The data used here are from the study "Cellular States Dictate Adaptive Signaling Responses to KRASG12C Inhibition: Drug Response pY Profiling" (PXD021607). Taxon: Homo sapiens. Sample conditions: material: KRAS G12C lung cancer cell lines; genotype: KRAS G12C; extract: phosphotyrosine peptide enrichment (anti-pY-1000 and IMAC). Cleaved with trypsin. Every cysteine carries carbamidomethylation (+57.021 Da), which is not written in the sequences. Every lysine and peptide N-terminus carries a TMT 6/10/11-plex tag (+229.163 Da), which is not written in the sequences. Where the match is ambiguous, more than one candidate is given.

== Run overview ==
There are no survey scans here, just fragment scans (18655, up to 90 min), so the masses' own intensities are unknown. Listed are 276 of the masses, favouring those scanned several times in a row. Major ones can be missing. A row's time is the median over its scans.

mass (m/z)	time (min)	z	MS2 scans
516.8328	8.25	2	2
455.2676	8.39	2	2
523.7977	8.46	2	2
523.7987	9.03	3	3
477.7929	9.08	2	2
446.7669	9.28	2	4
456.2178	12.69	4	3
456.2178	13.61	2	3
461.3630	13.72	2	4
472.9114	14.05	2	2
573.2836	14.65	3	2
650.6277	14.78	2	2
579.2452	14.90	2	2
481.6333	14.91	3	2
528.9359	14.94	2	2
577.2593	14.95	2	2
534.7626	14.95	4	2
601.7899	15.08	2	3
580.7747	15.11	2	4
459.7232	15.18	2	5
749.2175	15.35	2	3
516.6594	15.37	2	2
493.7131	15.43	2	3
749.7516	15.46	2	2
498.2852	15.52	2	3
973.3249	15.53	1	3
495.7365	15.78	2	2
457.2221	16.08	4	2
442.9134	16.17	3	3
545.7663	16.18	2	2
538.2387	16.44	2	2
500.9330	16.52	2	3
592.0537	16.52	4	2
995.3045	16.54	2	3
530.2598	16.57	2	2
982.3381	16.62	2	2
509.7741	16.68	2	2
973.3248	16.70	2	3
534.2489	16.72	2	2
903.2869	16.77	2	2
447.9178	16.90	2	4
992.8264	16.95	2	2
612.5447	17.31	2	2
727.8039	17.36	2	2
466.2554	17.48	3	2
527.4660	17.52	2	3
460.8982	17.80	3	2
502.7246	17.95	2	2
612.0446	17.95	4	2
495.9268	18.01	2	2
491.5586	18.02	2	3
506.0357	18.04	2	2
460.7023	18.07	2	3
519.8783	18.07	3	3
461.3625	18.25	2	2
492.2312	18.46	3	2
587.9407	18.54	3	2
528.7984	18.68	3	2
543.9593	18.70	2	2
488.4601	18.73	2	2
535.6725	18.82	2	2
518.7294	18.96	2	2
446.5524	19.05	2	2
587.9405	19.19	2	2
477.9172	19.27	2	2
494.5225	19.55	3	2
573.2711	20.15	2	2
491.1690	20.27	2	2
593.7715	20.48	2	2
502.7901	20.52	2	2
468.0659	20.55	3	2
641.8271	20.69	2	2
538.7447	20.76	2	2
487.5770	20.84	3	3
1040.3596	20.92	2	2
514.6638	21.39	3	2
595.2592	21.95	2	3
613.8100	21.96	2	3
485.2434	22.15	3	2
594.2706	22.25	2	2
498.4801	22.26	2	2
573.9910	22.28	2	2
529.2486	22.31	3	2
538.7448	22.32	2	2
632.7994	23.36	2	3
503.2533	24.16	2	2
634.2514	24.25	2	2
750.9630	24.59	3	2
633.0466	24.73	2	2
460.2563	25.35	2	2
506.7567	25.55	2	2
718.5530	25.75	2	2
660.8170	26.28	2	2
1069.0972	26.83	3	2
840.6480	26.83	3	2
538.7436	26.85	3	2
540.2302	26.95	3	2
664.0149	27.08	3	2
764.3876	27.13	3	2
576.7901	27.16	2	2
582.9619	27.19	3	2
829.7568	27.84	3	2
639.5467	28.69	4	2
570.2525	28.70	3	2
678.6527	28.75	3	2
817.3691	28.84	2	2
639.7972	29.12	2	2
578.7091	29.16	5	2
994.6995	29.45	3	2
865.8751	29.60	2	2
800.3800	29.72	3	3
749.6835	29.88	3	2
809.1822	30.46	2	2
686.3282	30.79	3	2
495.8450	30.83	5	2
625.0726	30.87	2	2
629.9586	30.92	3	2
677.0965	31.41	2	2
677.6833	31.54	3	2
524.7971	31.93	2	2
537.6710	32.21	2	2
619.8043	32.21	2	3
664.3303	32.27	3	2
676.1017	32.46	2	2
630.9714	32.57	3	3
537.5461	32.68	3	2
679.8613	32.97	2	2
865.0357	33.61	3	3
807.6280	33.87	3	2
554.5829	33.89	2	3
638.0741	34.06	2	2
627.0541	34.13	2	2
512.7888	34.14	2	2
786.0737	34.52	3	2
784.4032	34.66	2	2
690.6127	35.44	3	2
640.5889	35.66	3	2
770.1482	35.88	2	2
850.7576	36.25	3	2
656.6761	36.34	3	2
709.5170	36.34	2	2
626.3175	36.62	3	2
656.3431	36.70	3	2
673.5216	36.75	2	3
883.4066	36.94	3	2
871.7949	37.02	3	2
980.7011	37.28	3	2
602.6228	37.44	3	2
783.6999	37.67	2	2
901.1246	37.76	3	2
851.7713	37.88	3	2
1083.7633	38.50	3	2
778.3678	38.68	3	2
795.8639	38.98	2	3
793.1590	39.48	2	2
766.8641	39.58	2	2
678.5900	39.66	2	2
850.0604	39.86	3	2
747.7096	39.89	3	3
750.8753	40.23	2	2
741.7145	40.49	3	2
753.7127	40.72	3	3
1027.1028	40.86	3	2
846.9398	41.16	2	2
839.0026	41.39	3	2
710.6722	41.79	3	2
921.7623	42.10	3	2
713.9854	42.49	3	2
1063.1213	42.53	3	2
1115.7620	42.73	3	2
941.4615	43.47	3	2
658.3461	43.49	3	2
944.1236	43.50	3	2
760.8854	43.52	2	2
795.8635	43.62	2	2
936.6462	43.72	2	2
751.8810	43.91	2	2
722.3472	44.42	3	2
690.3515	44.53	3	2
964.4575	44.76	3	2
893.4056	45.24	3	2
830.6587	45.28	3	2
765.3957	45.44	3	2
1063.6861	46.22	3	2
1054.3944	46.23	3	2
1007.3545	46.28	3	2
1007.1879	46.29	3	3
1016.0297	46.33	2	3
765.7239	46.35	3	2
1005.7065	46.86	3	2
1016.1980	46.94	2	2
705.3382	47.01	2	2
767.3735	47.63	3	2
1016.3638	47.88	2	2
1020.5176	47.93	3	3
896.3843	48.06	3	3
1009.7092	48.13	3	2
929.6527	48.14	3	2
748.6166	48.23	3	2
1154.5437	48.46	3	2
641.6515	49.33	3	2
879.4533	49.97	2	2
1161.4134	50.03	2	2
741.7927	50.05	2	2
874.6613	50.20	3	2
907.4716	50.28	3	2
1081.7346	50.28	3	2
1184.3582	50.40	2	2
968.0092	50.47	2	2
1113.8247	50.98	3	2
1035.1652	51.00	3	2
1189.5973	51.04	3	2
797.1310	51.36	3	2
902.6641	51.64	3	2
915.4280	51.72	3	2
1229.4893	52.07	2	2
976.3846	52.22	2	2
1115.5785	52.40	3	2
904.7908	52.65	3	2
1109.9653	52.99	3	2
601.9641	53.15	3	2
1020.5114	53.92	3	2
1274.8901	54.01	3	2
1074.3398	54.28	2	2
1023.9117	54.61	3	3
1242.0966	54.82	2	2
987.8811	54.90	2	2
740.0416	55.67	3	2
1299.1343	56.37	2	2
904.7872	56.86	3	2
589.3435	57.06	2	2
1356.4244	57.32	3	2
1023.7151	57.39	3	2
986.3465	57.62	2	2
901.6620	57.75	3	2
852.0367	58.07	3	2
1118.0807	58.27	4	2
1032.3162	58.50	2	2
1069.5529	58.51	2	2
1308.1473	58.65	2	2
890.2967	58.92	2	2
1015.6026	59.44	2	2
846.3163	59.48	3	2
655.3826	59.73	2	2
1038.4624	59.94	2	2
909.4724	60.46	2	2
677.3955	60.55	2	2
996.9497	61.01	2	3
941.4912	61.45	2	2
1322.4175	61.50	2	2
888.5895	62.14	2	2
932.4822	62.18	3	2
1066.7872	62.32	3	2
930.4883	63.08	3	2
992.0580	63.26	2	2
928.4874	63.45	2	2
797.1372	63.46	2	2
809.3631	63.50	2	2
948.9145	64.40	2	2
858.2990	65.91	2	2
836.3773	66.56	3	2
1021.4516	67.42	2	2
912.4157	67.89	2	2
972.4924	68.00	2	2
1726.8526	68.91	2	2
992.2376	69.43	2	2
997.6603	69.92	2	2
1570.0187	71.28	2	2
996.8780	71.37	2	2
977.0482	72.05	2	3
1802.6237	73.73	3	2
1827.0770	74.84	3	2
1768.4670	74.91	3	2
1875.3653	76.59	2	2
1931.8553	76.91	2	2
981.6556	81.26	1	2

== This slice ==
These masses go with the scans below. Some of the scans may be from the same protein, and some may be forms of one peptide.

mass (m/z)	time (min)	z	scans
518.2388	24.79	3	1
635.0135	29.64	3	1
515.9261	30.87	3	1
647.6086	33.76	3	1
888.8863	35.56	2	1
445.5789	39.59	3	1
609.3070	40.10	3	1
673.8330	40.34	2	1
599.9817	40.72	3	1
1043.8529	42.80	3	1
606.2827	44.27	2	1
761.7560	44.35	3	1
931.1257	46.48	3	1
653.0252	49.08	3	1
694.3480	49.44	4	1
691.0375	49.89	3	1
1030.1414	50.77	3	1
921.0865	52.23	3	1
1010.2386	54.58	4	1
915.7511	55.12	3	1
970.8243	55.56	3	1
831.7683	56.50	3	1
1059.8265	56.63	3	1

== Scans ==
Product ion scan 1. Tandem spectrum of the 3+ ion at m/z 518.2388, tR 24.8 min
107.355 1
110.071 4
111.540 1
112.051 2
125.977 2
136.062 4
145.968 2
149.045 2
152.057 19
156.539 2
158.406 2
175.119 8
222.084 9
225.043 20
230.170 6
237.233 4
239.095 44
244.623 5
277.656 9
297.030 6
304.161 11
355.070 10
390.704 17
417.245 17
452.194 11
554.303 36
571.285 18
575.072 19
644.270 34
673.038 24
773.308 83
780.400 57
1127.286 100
Best candidate: Y(ph)NGEPEHIER
Probability: 0.99
Marked peaks:
107.355 1 n/a
110.071 4 imm(H)
111.540 1 n/a
112.051 2 n/a
125.977 2 n/a
136.062 4 n/a
145.968 2 n/a
149.045 2 n/a
152.057 19 n/a
156.539 2 n/a
158.406 2 n/a
175.119 8 y1
222.084 9 n/a
225.043 20 n/a
230.170 6 cleaved tag
237.233 4 n/a
239.095 44 n/a
244.623 5 n/a
277.656 9 y4(2+)
297.030 6 n/a
304.161 11 y2
355.070 10 n/a
390.704 17 y6(2+)
417.245 17 y3
452.194 11 n/a
554.303 36 y4
571.285 18 n/a
575.072 19 n/a
644.270 34 b3
673.038 24 n/a
773.308 83 b4
780.400 57 y6
1127.286 100 n/a

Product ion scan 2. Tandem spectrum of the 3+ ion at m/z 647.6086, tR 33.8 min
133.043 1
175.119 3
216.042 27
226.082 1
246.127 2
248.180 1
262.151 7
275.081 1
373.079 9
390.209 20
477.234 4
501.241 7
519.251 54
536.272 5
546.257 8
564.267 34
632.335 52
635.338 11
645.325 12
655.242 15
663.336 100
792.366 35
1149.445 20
Best candidate: CSSVY(ph)ENCLEQSR
Probability: 0.99
Marked peaks:
133.043 1 imm(C(cam))
175.119 3 y1
216.042 27 imm(Y(ph))
226.082 1 n/a
246.127 2 n/a
248.180 1 n/a
262.151 7 y2
275.081 1 NC internal
373.079 9 Y(ph)E internal
390.209 20 y3
477.234 4 b2
501.241 7 y4-18
519.251 54 y4
536.272 5 a3
546.257 8 b3-18
564.267 34 b3
632.335 52 y5
635.338 11 a4
645.325 12 b4-18
655.242 15 n/a
663.336 100 b4
792.366 35 y6
1149.445 20 b7

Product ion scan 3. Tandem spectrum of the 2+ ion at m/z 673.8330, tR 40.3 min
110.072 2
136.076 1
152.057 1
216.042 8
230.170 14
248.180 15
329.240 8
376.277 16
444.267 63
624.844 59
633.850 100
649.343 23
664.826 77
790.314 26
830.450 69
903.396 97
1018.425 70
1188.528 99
Best candidate: VDLGSEVY(ph)R
Probability: 0.99
Marked peaks:
110.072 2 n/a
136.076 1 imm(Y)
152.057 1 n/a
216.042 8 imm(Y(ph))
230.170 14 cleaved tag
248.180 15 n/a
329.240 8 b1
376.277 16 n/a
444.267 63 b2
624.844 59 precursor-98(2+)
633.850 100 n/a
649.343 23 n/a
664.826 77 precursor-18(2+)
790.314 26 y6
830.450 69 b6
903.396 97 y7
1018.425 70 y8
1188.528 99 n/a

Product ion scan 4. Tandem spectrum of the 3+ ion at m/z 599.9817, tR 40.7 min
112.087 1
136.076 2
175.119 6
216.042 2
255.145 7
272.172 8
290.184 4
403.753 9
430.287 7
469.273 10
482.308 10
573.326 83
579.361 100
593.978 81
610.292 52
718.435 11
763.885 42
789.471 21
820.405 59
Best candidate: SLY(ph)TSMARPPLPR
Probability: 0.90
Marked peaks:
112.087 1 imm(R-17)
136.076 2 imm(Y)
175.119 6 y1
216.042 2 imm(Y(ph))
255.145 7 y2-17
272.172 8 y2
290.184 4 y5(2+)
403.753 9 y7(2+)
430.287 7 b2
469.273 10 y8(2+)
482.308 10 y4
573.326 83 n/a
579.361 100 y5
593.978 81 precursor-18(3+)
610.292 52 b8(2+)
718.435 11 y6-17
763.885 42 b11(2+)
789.471 21 y7-17
820.405 59 n/a

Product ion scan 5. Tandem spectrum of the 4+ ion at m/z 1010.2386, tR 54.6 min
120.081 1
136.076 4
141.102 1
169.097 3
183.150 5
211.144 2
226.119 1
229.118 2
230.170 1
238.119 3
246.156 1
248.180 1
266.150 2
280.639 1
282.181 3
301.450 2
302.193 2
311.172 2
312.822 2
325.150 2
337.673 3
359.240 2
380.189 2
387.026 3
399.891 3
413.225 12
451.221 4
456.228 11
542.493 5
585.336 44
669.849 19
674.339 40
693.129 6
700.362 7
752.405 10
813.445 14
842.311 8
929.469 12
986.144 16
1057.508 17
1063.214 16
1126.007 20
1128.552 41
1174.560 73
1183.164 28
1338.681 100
Best candidate: AEPM(ox)PSASSAPPASSLYSS(ph)PVNSSAPLAEDIDPELAR with an M+1 precursor
Probability: 0.30
Not ruled out: AEPM(ox)PSASSAPPASSLY(ph)SSPVNSSAPLAEDIDPELAR with an M+1 precursor - 0.25; AEPM(ox)PSASSAPPAS(ph)SLYSSPVNSSAPLAEDIDPELAR with an M+1 precursor - 0.05; AEPM(ox)PSASSAPPASS(ph)LYSSPVNSSAPLAEDIDPELAR with an M+1 precursor - 0.05; none of these - 0.35
Marked peaks under the best match:
120.081 1 n/a
136.076 4 imm(Y)
141.102 1 AP-28 internal
169.097 3 AP internal
183.150 5 PL-28 internal
211.144 2 PL internal
226.119 1 n/a
229.118 2 DI internal
230.170 1 cleaved tag
238.119 3 n/a
246.156 1 y2
248.180 1 n/a
266.150 2 APP internal
280.639 1 n/a
282.181 3 APL internal
301.450 2 n/a
302.193 2 n/a
311.172 2 PVN internal
312.822 2 n/a
325.150 2 n/a
337.673 3 n/a
359.240 2 y3
380.189 2 n/a
387.026 3 n/a
399.891 3 n/a
413.225 12 n/a
451.221 4 SSLY internal
456.228 11 y8-17(2+)
542.493 5 n/a
585.336 44 y5
669.849 19 y12(2+)
674.339 40 b4
693.129 6 n/a
700.362 7 y6
752.405 10 n/a
813.445 14 y7
842.311 8 n/a
929.469 12 n/a
986.144 16 n/a
1057.508 17 y9
1063.214 16 n/a
1126.007 20 n/a
1128.552 41 y10
1174.560 73 b10
1183.164 28 n/a
1338.681 100 y12

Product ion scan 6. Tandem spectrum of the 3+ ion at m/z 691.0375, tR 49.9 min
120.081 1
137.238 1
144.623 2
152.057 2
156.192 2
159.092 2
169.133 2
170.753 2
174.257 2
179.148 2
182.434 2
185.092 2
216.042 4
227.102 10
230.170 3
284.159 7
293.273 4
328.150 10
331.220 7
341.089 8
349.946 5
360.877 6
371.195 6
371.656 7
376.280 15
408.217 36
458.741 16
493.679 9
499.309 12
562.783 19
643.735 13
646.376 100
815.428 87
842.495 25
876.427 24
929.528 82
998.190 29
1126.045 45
Best candidate: TPAFPVSPETPY(ph)VK
Probability: 0.99
Marked peaks:
120.081 1 imm(F)
137.238 1 n/a
144.623 2 n/a
152.057 2 n/a
156.192 2 n/a
159.092 2 n/a
169.133 2 n/a
170.753 2 n/a
174.257 2 n/a
179.148 2 n/a
182.434 2 n/a
185.092 2 SP internal
216.042 4 imm(Y(ph))
227.102 10 PE internal
230.170 3 cleaved tag
284.159 7 PVS internal
293.273 4 n/a
328.150 10 PET internal
331.220 7 b1
341.089 8 PY(ph) internal
349.946 5 n/a
360.877 6 n/a
371.195 6 n/a
371.656 7 n/a
376.280 15 y1
408.217 36 y4(2+)
458.741 16 y5(2+)
493.679 9 n/a
499.309 12 b3
562.783 19 y7-18(2+)
643.735 13 n/a
646.376 100 b4
815.428 87 y4
842.495 25 b6
876.427 24 n/a
929.528 82 b7
998.190 29 n/a
1126.045 45 n/a

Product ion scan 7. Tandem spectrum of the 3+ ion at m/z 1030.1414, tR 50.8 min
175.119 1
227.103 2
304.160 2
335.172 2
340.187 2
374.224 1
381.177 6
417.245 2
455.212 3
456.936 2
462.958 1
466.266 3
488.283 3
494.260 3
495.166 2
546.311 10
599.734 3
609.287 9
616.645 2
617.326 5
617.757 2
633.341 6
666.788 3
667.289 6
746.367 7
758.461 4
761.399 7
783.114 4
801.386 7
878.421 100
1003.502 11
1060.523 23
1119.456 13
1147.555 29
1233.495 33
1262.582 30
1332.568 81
Best candidate: GSTASQY(ph)DNVPGPELDSGASVEEALER with an M+1 precursor
Probability: 0.99
Marked peaks:
175.119 1 y1
227.103 2 PE internal
304.160 2 y2
335.172 2 n/a
340.187 2 PEL internal
374.224 1 b2
381.177 6 PGPE internal
417.245 2 y3
455.212 3 PELD internal
456.936 2 n/a
462.958 1 n/a
466.266 3 n/a
488.283 3 y4
494.260 3 PGPEL internal
495.166 2 n/a
546.311 10 b4
599.734 3 n/a
609.287 9 PGPELD internal
616.645 2 n/a
617.326 5 y5
617.757 2 n/a
633.341 6 b5
666.788 3 n/a
667.289 6 n/a
746.367 7 y6
758.461 4 n/a
761.399 7 b6
783.114 4 n/a
801.386 7 y15(2+)
878.421 100 y17(2+)
1003.502 11 y9
1060.523 23 y10
1119.456 13 b8
1147.555 29 y11
1233.495 33 b9
1262.582 30 y12
1332.568 81 b10

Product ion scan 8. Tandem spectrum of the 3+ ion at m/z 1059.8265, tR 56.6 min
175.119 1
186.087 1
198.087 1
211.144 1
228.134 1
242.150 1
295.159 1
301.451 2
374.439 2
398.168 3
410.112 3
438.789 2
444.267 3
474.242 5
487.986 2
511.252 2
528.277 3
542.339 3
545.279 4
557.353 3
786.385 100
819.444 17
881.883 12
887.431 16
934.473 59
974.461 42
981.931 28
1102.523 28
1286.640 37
Best candidate: VDLFDDPCY(ph)INTQALQSTPGSAGNQR with an M+1 precursor
Probability: 0.80
Not ruled out: VDLFDDPCYINT(ph)QALQSTPGSAGNQR with an M+1 precursor - 0.05
Marked peaks under the best match:
175.119 1 y1
186.087 1 n/a
198.087 1 n/a
211.144 1 n/a
228.134 1 IN internal
242.150 1 LQ internal
295.159 1 n/a
301.451 2 n/a
374.439 2 n/a
398.168 3 n/a
410.112 3 n/a
438.789 2 n/a
444.267 3 b2
474.242 5 y4
487.986 2 n/a
511.252 2 n/a
528.277 3 n/a
542.339 3 n/a
545.279 4 y5
557.353 3 b3
786.385 100 y8
819.444 17 b5
881.883 12 n/a
887.431 16 y9
934.473 59 b6
974.461 42 y10
981.931 28 n/a
1102.523 28 y11
1286.640 37 y13

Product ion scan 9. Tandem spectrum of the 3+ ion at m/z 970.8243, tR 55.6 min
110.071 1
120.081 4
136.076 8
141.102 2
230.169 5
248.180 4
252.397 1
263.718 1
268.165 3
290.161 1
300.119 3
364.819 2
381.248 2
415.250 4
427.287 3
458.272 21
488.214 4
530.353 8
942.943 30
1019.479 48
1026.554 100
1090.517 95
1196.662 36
Best candidate: Y(ph)SAFQLAPFQDHGLPAVSVDSPVR
Probability: 0.55
Not ruled out: none of these - 0.45
Marked peaks:
110.071 1 imm(H)
120.081 4 imm(F)
136.076 8 imm(Y)
141.102 2 n/a
230.169 5 cleaved tag
248.180 4 n/a
252.397 1 n/a
263.718 1 n/a
268.165 3 GLP internal
290.161 1 n/a
300.119 3 DSP internal
364.819 2 n/a
381.248 2 LPAV internal
415.250 4 n/a
427.287 3 n/a
458.272 21 y4
488.214 4 PFQD internal
530.353 8 n/a
942.943 30 b14(2+)
1019.479 48 b6
1026.554 100 y10
1090.517 95 b7
1196.662 36 y12

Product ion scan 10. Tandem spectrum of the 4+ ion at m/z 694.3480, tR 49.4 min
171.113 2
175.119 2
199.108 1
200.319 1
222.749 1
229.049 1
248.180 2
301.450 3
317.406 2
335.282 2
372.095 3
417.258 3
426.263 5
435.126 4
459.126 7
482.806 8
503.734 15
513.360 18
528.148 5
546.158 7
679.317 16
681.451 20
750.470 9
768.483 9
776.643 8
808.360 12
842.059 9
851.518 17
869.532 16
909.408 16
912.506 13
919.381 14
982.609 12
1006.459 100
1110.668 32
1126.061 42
Best candidate: VLAPASTLQSSY(ph)QIPTENSMTAR
Probability: 0.80
Not ruled out: VLAPASTLQSS(ph)YQIPTENSMTAR - 0.10; VLAPASTLQS(ph)SYQIPTENSMTAR - 0.05
Marked peaks under the best match:
171.113 2 PT-28 internal
175.119 2 y1
199.108 1 PT internal
200.319 1 n/a
222.749 1 n/a
229.049 1 n/a
248.180 2 n/a
301.450 3 n/a
317.406 2 n/a
335.282 2 n/a
372.095 3 Y(ph)Q internal
417.258 3 n/a
426.263 5 n/a
435.126 4 n/a
459.126 7 SY(ph)Q internal
482.806 8 n/a
503.734 15 y9(2+)
513.360 18 b3
528.148 5 n/a
546.158 7 QSSY(ph) internal
679.317 16 y6
681.451 20 b5
750.470 9 b6-18
768.483 9 b6
776.643 8 n/a
808.360 12 y7
842.059 9 n/a
851.518 17 b7-18
869.532 16 b7
909.408 16 y8
912.506 13 n/a
919.381 14 n/a
982.609 12 b8
1006.459 100 y9
1110.668 32 b9
1126.061 42 n/a

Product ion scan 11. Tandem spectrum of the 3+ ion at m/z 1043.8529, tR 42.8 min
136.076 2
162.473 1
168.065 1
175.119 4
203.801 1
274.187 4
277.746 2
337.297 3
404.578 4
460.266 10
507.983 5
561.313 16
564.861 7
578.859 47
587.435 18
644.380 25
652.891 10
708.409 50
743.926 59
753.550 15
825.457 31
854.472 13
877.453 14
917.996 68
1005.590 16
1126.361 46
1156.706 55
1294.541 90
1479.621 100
Best candidate: KPSVSAQMQAYGQSSY(ph)STQTWVR with an M+1 precursor
Probability: 0.99
Marked peaks:
136.076 2 imm(Y)
162.473 1 n/a
168.065 1 n/a
175.119 4 y1
203.801 1 n/a
274.187 4 y2
277.746 2 n/a
337.297 3 n/a
404.578 4 n/a
460.266 10 y3
507.983 5 n/a
561.313 16 y4
564.861 7 n/a
578.859 47 b7(2+)
587.435 18 n/a
644.380 25 b8(2+)
652.891 10 n/a
708.409 50 b9(2+)
743.926 59 b10(2+)
753.550 15 n/a
825.457 31 b11(2+)
854.472 13 n/a
877.453 14 y7
917.996 68 b13(2+)
1005.590 16 n/a
1126.361 46 n/a
1156.706 55 b7
1294.541 90 y10
1479.621 100 y12

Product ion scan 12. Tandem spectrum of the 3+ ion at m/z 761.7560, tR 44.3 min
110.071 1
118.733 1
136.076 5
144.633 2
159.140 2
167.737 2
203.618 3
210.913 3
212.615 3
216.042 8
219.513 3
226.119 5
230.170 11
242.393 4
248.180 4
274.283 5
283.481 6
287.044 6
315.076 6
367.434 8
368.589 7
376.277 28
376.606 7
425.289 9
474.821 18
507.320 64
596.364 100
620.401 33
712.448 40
Best candidate: YKVVQDTY(ph)QIMK
Probability: 0.80
Not ruled out: YKVVQDT(ph)YQIMK - 0.20
Marked peaks under the best match:
110.071 1 n/a
118.733 1 n/a
136.076 5 imm(Y)
144.633 2 n/a
159.140 2 n/a
167.737 2 n/a
203.618 3 n/a
210.913 3 n/a
212.615 3 n/a
216.042 8 imm(Y(ph))
219.513 3 n/a
226.119 5 n/a
230.170 11 cleaved tag
242.393 4 n/a
248.180 4 n/a
274.283 5 n/a
283.481 6 n/a
287.044 6 n/a
315.076 6 n/a
367.434 8 n/a
368.589 7 n/a
376.277 28 y1
376.606 7 n/a
425.289 9 b3(2+)
474.821 18 b4(2+)
507.320 64 y2
596.364 100 b6(2+)
620.401 33 y3
712.448 40 n/a

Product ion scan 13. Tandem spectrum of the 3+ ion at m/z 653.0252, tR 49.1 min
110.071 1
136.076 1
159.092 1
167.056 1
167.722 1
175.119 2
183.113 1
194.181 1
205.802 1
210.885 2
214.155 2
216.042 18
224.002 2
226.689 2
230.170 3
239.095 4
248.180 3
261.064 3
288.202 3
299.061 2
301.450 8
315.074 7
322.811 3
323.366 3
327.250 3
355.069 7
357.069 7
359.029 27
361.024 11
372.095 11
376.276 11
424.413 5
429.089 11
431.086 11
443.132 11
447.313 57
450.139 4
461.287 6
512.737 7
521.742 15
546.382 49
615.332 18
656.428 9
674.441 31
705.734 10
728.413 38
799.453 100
Best candidate: AQADLAY(ph)QLQVAK
Probability: 0.99
Marked peaks:
110.071 1 n/a
136.076 1 imm(Y)
159.092 1 n/a
167.056 1 n/a
167.722 1 n/a
175.119 2 n/a
183.113 1 n/a
194.181 1 n/a
205.802 1 n/a
210.885 2 n/a
214.155 2 n/a
216.042 18 imm(Y(ph))
224.002 2 n/a
226.689 2 n/a
230.170 3 cleaved tag
239.095 4 n/a
248.180 3 n/a
261.064 3 n/a
288.202 3 n/a
299.061 2 n/a
301.450 8 n/a
315.074 7 AY(ph) internal
322.811 3 n/a
323.366 3 n/a
327.250 3 n/a
355.069 7 n/a
357.069 7 n/a
359.029 27 n/a
361.024 11 n/a
372.095 11 Y(ph)Q internal
376.276 11 y1
424.413 5 n/a
429.089 11 n/a
431.086 11 n/a
443.132 11 AY(ph)Q internal
447.313 57 y2
450.139 4 n/a
461.287 6 n/a
512.737 7 n/a
521.742 15 n/a
546.382 49 y3
615.332 18 b4
656.428 9 y4-18
674.441 31 y4
705.734 10 n/a
728.413 38 b5
799.453 100 b6

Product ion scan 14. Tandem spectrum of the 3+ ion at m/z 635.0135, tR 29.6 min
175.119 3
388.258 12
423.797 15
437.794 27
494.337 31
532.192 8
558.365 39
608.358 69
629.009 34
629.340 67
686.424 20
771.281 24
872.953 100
Best candidate: KSTVLQQQY(ph)NR
Probability: 0.99
Marked peaks:
175.119 3 y1
388.258 12 b3(2+)
423.797 15 n/a
437.794 27 b4(2+)
494.337 31 b5(2+)
532.192 8 y3
558.365 39 b6(2+)
608.358 69 n/a
629.009 34 precursor-18(3+)
629.340 67 precursor-17(3+)
686.424 20 b8(2+)
771.281 24 y5-17
872.953 100 n/a

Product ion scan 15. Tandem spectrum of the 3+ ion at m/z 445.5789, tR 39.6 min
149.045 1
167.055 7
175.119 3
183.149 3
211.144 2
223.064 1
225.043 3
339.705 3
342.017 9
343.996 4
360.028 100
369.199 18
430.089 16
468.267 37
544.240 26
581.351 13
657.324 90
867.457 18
Best candidate: Y(ph)ALPLVGHR
Probability: 0.99
Marked peaks:
149.045 1 n/a
167.055 7 n/a
175.119 3 y1
183.149 3 LP-28 internal
211.144 2 LP internal
223.064 1 n/a
225.043 3 n/a
339.705 3 y6(2+)
342.017 9 n/a
343.996 4 n/a
360.028 100 n/a
369.199 18 y3
430.089 16 n/a
468.267 37 y4
544.240 26 b2
581.351 13 y5
657.324 90 b3
867.457 18 b5

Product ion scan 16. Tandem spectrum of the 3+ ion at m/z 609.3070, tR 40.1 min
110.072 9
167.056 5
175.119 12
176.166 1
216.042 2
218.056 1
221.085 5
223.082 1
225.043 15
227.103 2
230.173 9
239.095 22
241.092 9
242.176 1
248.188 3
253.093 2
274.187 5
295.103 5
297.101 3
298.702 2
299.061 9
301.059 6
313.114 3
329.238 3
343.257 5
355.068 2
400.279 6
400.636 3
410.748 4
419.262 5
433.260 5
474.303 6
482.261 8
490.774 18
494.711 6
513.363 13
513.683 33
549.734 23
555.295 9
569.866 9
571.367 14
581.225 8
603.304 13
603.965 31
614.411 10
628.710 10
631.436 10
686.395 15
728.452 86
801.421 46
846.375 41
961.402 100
Best candidate: IGITNHDEY(ph)SLVR
Probability: 0.99
Marked peaks:
110.072 9 imm(H)
167.056 5 n/a
175.119 12 y1
176.166 1 n/a
216.042 2 imm(Y(ph))
218.056 1 n/a
221.085 5 n/a
223.082 1 n/a
225.043 15 n/a
227.103 2 n/a
230.173 9 cleaved tag
239.095 22 n/a
241.092 9 n/a
242.176 1 n/a
248.188 3 n/a
253.093 2 HD internal
274.187 5 y2
295.103 5 n/a
297.101 3 n/a
298.702 2 n/a
299.061 9 n/a
301.059 6 n/a
313.114 3 n/a
329.238 3 n/a
343.257 5 b1
355.068 2 n/a
400.279 6 b2
400.636 3 n/a
410.748 4 n/a
419.262 5 n/a
433.260 5 b6(2+)
474.303 6 y4
482.261 8 b7-17(2+)
490.774 18 b7(2+)
494.711 6 n/a
513.363 13 b3
513.683 33 n/a
549.734 23 y8(2+)
555.295 9 b8(2+)
569.866 9 n/a
571.367 14 n/a
581.225 8 n/a
603.304 13 precursor-18(3+)
603.965 31 n/a
614.411 10 b4
628.710 10 n/a
631.436 10 n/a
686.395 15 n/a
728.452 86 b5
801.421 46 n/a
846.375 41 y6
961.402 100 y7

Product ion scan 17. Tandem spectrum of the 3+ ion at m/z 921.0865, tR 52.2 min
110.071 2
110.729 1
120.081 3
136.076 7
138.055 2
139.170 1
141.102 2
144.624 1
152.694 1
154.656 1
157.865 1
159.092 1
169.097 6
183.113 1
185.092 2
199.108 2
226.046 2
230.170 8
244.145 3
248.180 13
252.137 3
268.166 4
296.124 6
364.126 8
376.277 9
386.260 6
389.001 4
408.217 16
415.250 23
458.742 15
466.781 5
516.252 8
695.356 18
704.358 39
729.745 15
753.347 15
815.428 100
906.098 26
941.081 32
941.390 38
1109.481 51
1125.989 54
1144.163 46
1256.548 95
Against scan 6, the neutral mass is about 690.15 Da heavier. The peaks in common include that scan's y1, y4, y4(2+) and y5(2+).
Best candidate: ESM(ox)CSTPAFPVS(ph)PETPY(ph)VK
Probability: 0.60
Not ruled out: ESM(ox)CSTPAFPVSPET(ph)PY(ph)VK - 0.30
Marked peaks under the best match:
110.071 2 n/a
110.729 1 n/a
120.081 3 imm(F)
136.076 7 imm(Y)
138.055 2 n/a
139.170 1 n/a
141.102 2 PA-28 internal
144.624 1 n/a
152.694 1 n/a
154.656 1 n/a
157.865 1 n/a
159.092 1 n/a
169.097 6 PA internal
183.113 1 n/a
185.092 2 n/a
199.108 2 TP internal
226.046 2 n/a
230.170 8 cleaved tag
244.145 3 n/a
248.180 13 n/a
252.137 3 n/a
268.166 4 n/a
296.124 6 n/a
364.126 8 PVS(ph) internal
376.277 9 y1
386.260 6 n/a
389.001 4 n/a
408.217 16 y4(2+)
415.250 23 n/a
458.742 15 y5(2+)
466.781 5 n/a
516.252 8 n/a
695.356 18 n/a
704.358 39 y10-98(2+)
729.745 15 n/a
753.347 15 y10(2+)
815.428 100 y4
906.098 26 n/a
941.081 32 n/a
941.390 38 b6
1109.481 51 b8
1125.989 54 n/a
1144.163 46 n/a
1256.548 95 b9

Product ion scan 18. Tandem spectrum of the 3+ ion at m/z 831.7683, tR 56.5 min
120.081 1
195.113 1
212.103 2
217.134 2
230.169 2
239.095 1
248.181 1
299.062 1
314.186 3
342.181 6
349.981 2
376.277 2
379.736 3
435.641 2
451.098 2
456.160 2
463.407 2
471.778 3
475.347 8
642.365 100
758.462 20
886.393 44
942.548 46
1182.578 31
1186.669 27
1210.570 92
Best candidate: AGVDY(ph)APNLPPFPSPADVK
Probability: 0.90
Marked peaks:
120.081 1 imm(F)
195.113 1 PP internal
212.103 2 PN internal
217.134 2 n/a
230.169 2 cleaved tag
239.095 1 n/a
248.181 1 n/a
299.062 1 n/a
314.186 3 n/a
342.181 6 PPF internal
349.981 2 n/a
376.277 2 y1
379.736 3 y5(2+)
435.641 2 n/a
451.098 2 n/a
456.160 2 n/a
463.407 2 n/a
471.778 3 y7(2+)
475.347 8 y2
642.365 100 y10(2+)
758.462 20 y5
886.393 44 b6
942.548 46 y7
1182.578 31 a9
1186.669 27 y9
1210.570 92 b9

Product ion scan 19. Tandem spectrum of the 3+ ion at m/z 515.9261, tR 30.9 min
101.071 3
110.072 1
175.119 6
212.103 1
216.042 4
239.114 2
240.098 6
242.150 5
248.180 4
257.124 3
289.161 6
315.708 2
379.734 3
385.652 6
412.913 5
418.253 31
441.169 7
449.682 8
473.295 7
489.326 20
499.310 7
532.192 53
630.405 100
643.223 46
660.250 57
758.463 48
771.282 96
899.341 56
Best candidate: STVLQQQY(ph)NR
Probability: 0.99
Marked peaks:
101.071 3 imm(Q)
110.072 1 n/a
175.119 6 y1
212.103 1 n/a
216.042 4 imm(Y(ph))
239.114 2 n/a
240.098 6 n/a
242.150 5 LQ internal
248.180 4 n/a
257.124 3 QQ internal
289.161 6 y2
315.708 2 n/a
379.734 3 n/a
385.652 6 n/a
412.913 5 n/a
418.253 31 b2
441.169 7 n/a
449.682 8 n/a
473.295 7 n/a
489.326 20 a3
499.310 7 b3-18
532.192 53 y3
630.405 100 b4
643.223 46 y4-17
660.250 57 y4
758.463 48 b5
771.282 96 y5-17
899.341 56 y6-17

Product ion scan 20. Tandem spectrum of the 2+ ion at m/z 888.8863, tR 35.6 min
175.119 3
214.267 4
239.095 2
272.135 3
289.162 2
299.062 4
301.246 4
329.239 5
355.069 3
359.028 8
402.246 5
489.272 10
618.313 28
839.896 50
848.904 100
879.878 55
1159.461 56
Best candidate: VCEPCY(ph)EQLNR
Probability: 0.99
Marked peaks:
175.119 3 y1
214.267 4 n/a
239.095 2 n/a
272.135 3 y2-17
289.162 2 y2
299.062 4 n/a
301.246 4 a1
329.239 5 b1
355.069 3 n/a
359.028 8 n/a
402.246 5 y3
489.272 10 b2
618.313 28 b3
839.896 50 precursor-98(2+)
848.904 100 n/a
879.878 55 precursor-18(2+)
1159.461 56 y8

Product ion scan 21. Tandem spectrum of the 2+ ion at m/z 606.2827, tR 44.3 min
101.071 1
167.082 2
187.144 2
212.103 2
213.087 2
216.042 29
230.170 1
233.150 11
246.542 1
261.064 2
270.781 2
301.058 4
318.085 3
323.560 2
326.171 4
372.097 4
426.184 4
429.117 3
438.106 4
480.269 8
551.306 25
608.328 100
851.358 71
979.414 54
Best candidate: SYAGY(ph)QTL
Probability: 0.99
Marked peaks:
101.071 1 imm(Q)
167.082 2 n/a
187.144 2 n/a
212.103 2 n/a
213.087 2 n/a
216.042 29 imm(Y(ph))
230.170 1 cleaved tag
233.150 11 y2
246.542 1 n/a
261.064 2 n/a
270.781 2 n/a
301.058 4 GY(ph) internal
318.085 3 n/a
323.560 2 n/a
326.171 4 n/a
372.097 4 Y(ph)Q internal
426.184 4 n/a
429.117 3 GY(ph)Q internal
438.106 4 n/a
480.269 8 b2
551.306 25 b3
608.328 100 b4
851.358 71 b5
979.414 54 b6

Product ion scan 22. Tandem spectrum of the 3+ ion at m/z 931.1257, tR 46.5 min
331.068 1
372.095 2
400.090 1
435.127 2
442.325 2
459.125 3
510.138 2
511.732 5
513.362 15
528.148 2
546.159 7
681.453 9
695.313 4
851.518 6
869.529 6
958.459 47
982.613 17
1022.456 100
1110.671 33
Best candidate: VLAPASTLQSSY(ph)QIPTENSM(ox)TAR with an M+1 precursor
Probability: 0.70
Not ruled out: VLAPASTLQSS(ph)YQIPTENSM(ox)TAR with an M+1 precursor - 0.10; VLAPASTLQS(ph)SYQIPTENSM(ox)TAR with an M+1 precursor - 0.05
Marked peaks under the best match:
331.068 1 SY(ph) internal
372.095 2 Y(ph)Q internal
400.090 1 n/a
435.127 2 n/a
442.325 2 b2
459.125 3 SY(ph)Q internal
510.138 2 n/a
511.732 5 y9(2+)
513.362 15 b3
528.148 2 n/a
546.159 7 QSSY(ph) internal
681.453 9 b5
695.313 4 y6
851.518 6 b7-18
869.529 6 b7
958.459 47 y9-64
982.613 17 b8
1022.456 100 y9
1110.671 33 b9

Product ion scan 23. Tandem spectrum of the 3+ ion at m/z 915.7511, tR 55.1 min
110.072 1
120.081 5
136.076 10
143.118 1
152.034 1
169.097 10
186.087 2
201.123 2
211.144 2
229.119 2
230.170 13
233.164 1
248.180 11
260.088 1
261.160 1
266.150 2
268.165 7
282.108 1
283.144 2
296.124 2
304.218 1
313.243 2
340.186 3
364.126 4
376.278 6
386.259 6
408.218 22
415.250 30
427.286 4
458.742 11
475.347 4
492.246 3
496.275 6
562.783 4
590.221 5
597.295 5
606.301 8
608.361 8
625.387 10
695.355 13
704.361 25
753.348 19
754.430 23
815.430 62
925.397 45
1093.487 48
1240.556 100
Relative to scan 6, the neutral mass is about 674.14 Da heavier. Shared peaks include scan 6's y1, y4 and y4(2+).
Best candidate: ESMCSTPAFPVSPET(ph)PY(ph)VK
Probability: 0.50
Not ruled out: ESMCSTPAFPVS(ph)PETPY(ph)VK - 0.40
Marked peaks under the best match:
110.072 1 n/a
120.081 5 imm(F)
136.076 10 imm(Y)
143.118 1 n/a
152.034 1 n/a
169.097 10 PA internal
186.087 2 n/a
201.123 2 n/a
211.144 2 n/a
229.119 2 n/a
230.170 13 cleaved tag
233.164 1 n/a
248.180 11 n/a
260.088 1 n/a
261.160 1 n/a
266.150 2 n/a
268.165 7 n/a
282.108 1 n/a
283.144 2 n/a
296.124 2 n/a
304.218 1 n/a
313.243 2 n/a
340.186 3 n/a
364.126 4 n/a
376.278 6 y1
386.259 6 n/a
408.218 22 y4(2+)
415.250 30 n/a
427.286 4 n/a
458.742 11 n/a
475.347 4 y2
492.246 3 n/a
496.275 6 n/a
562.783 4 y7-98(2+)
590.221 5 n/a
597.295 5 n/a
606.301 8 y8-98(2+)
608.361 8 n/a
625.387 10 n/a
695.355 13 n/a
704.361 25 y10-98(2+)
753.348 19 y10(2+)
754.430 23 n/a
815.430 62 y4
925.397 45 b6
1093.487 48 b8
1240.556 100 b9

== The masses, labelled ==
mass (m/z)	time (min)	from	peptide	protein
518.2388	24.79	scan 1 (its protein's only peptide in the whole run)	Y(ph)NGEPEHIER	LBR (rests on one peptide)
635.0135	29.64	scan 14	KSTVLQQQY(ph)NR	TLN1
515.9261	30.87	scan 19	STVLQQQY(ph)NR	TLN1
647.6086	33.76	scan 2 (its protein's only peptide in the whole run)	CSSVY(ph)ENCLEQSR	SHC4 (rests on one peptide)
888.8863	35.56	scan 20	VCEPCY(ph)EQLNR	HGS
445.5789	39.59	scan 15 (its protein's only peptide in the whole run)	Y(ph)ALPLVGHR	PDIA4 (rests on one peptide)
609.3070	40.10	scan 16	IGITNHDEY(ph)SLVR	TLN1
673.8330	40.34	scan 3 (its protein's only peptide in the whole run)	VDLGSEVY(ph)R	PDLIM4 (rests on one peptide)
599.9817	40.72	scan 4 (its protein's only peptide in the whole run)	SLY(ph)TSMARPPLPR	MYO1E (rests on one peptide)
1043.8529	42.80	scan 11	KPSVSAQMQAYGQSSY(ph)STQTWVR with an M+1 precursor	TNS3
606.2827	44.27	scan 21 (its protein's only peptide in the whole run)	SYAGY(ph)QTL	LAMP2 (rests on one peptide)
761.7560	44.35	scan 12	YKVVQDTY(ph)QIMK (site uncertain)	HGS
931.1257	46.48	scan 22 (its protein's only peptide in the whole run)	VLAPASTLQSSY(ph)QIPTENSM(ox)TAR with an M+1 precursor (site uncertain)	DSG2 (rests on one peptide)
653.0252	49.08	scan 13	AQADLAY(ph)QLQVAK	FLOT1
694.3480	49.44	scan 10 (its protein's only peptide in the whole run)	VLAPASTLQSSY(ph)QIPTENSMTAR (site uncertain)	DSG2 (rests on one peptide)
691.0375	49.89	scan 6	TPAFPVSPETPY(ph)VK	TNS3
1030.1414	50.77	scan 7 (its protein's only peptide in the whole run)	GSTASQY(ph)DNVPGPELDSGASVEEALER with an M+1 precursor	USP6NL (rests on one peptide)
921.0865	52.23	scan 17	ESM(ox)CSTPAFPVS(ph)PETPY(ph)VK (site uncertain)	TNS3
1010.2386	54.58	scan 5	AEPM(ox)PSASSAPPASSLYSS(ph)PVNSSAPLAEDIDPELAR with an M+1 precursor (only a guess)	HGS, if the peptide is right
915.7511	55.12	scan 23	ESMCSTPAFPVSPET(ph)PY(ph)VK (site uncertain)	TNS3
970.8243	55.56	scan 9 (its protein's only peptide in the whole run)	Y(ph)SAFQLAPFQDHGLPAVSVDSPVR (uncertain)	USP6NL, if the peptide is right (rests on one peptide)
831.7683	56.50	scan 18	AGVDY(ph)APNLPPFPSPADVK	TNS3
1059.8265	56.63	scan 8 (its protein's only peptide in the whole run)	VDLFDDPCY(ph)INTQALQSTPGSAGNQR with an M+1 precursor (site uncertain)	SHC4 (rests on one peptide)

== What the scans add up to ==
- Scans 2 and 8: 2 peptides of SHC-transforming protein 4 (SHC4, Q6S5L8). These scans cover residues 420-432 and 457-482 of its 630 residues.
- Scans 6, 11, 17, 18 and 23: 4 peptides of Tensin-3 (TNS3, Q68CZ2). These scans cover residues 569-591, 798-816 and 839-857 of its 1445 residues.
- Scans 12 and 20: 2 peptides of Hepatocyte growth factor-regulated tyrosine kinase substrate (HGS, O14964). These scans cover residues 125-136 and 211-221 of its 777 residues. Scan 5 may belong here too.
- Scans 14, 16 and 19: 3 peptides of Talin-1 (TLN1, Q9Y490). These scans cover residues 119-131 and 428-438 of its 2541 residues.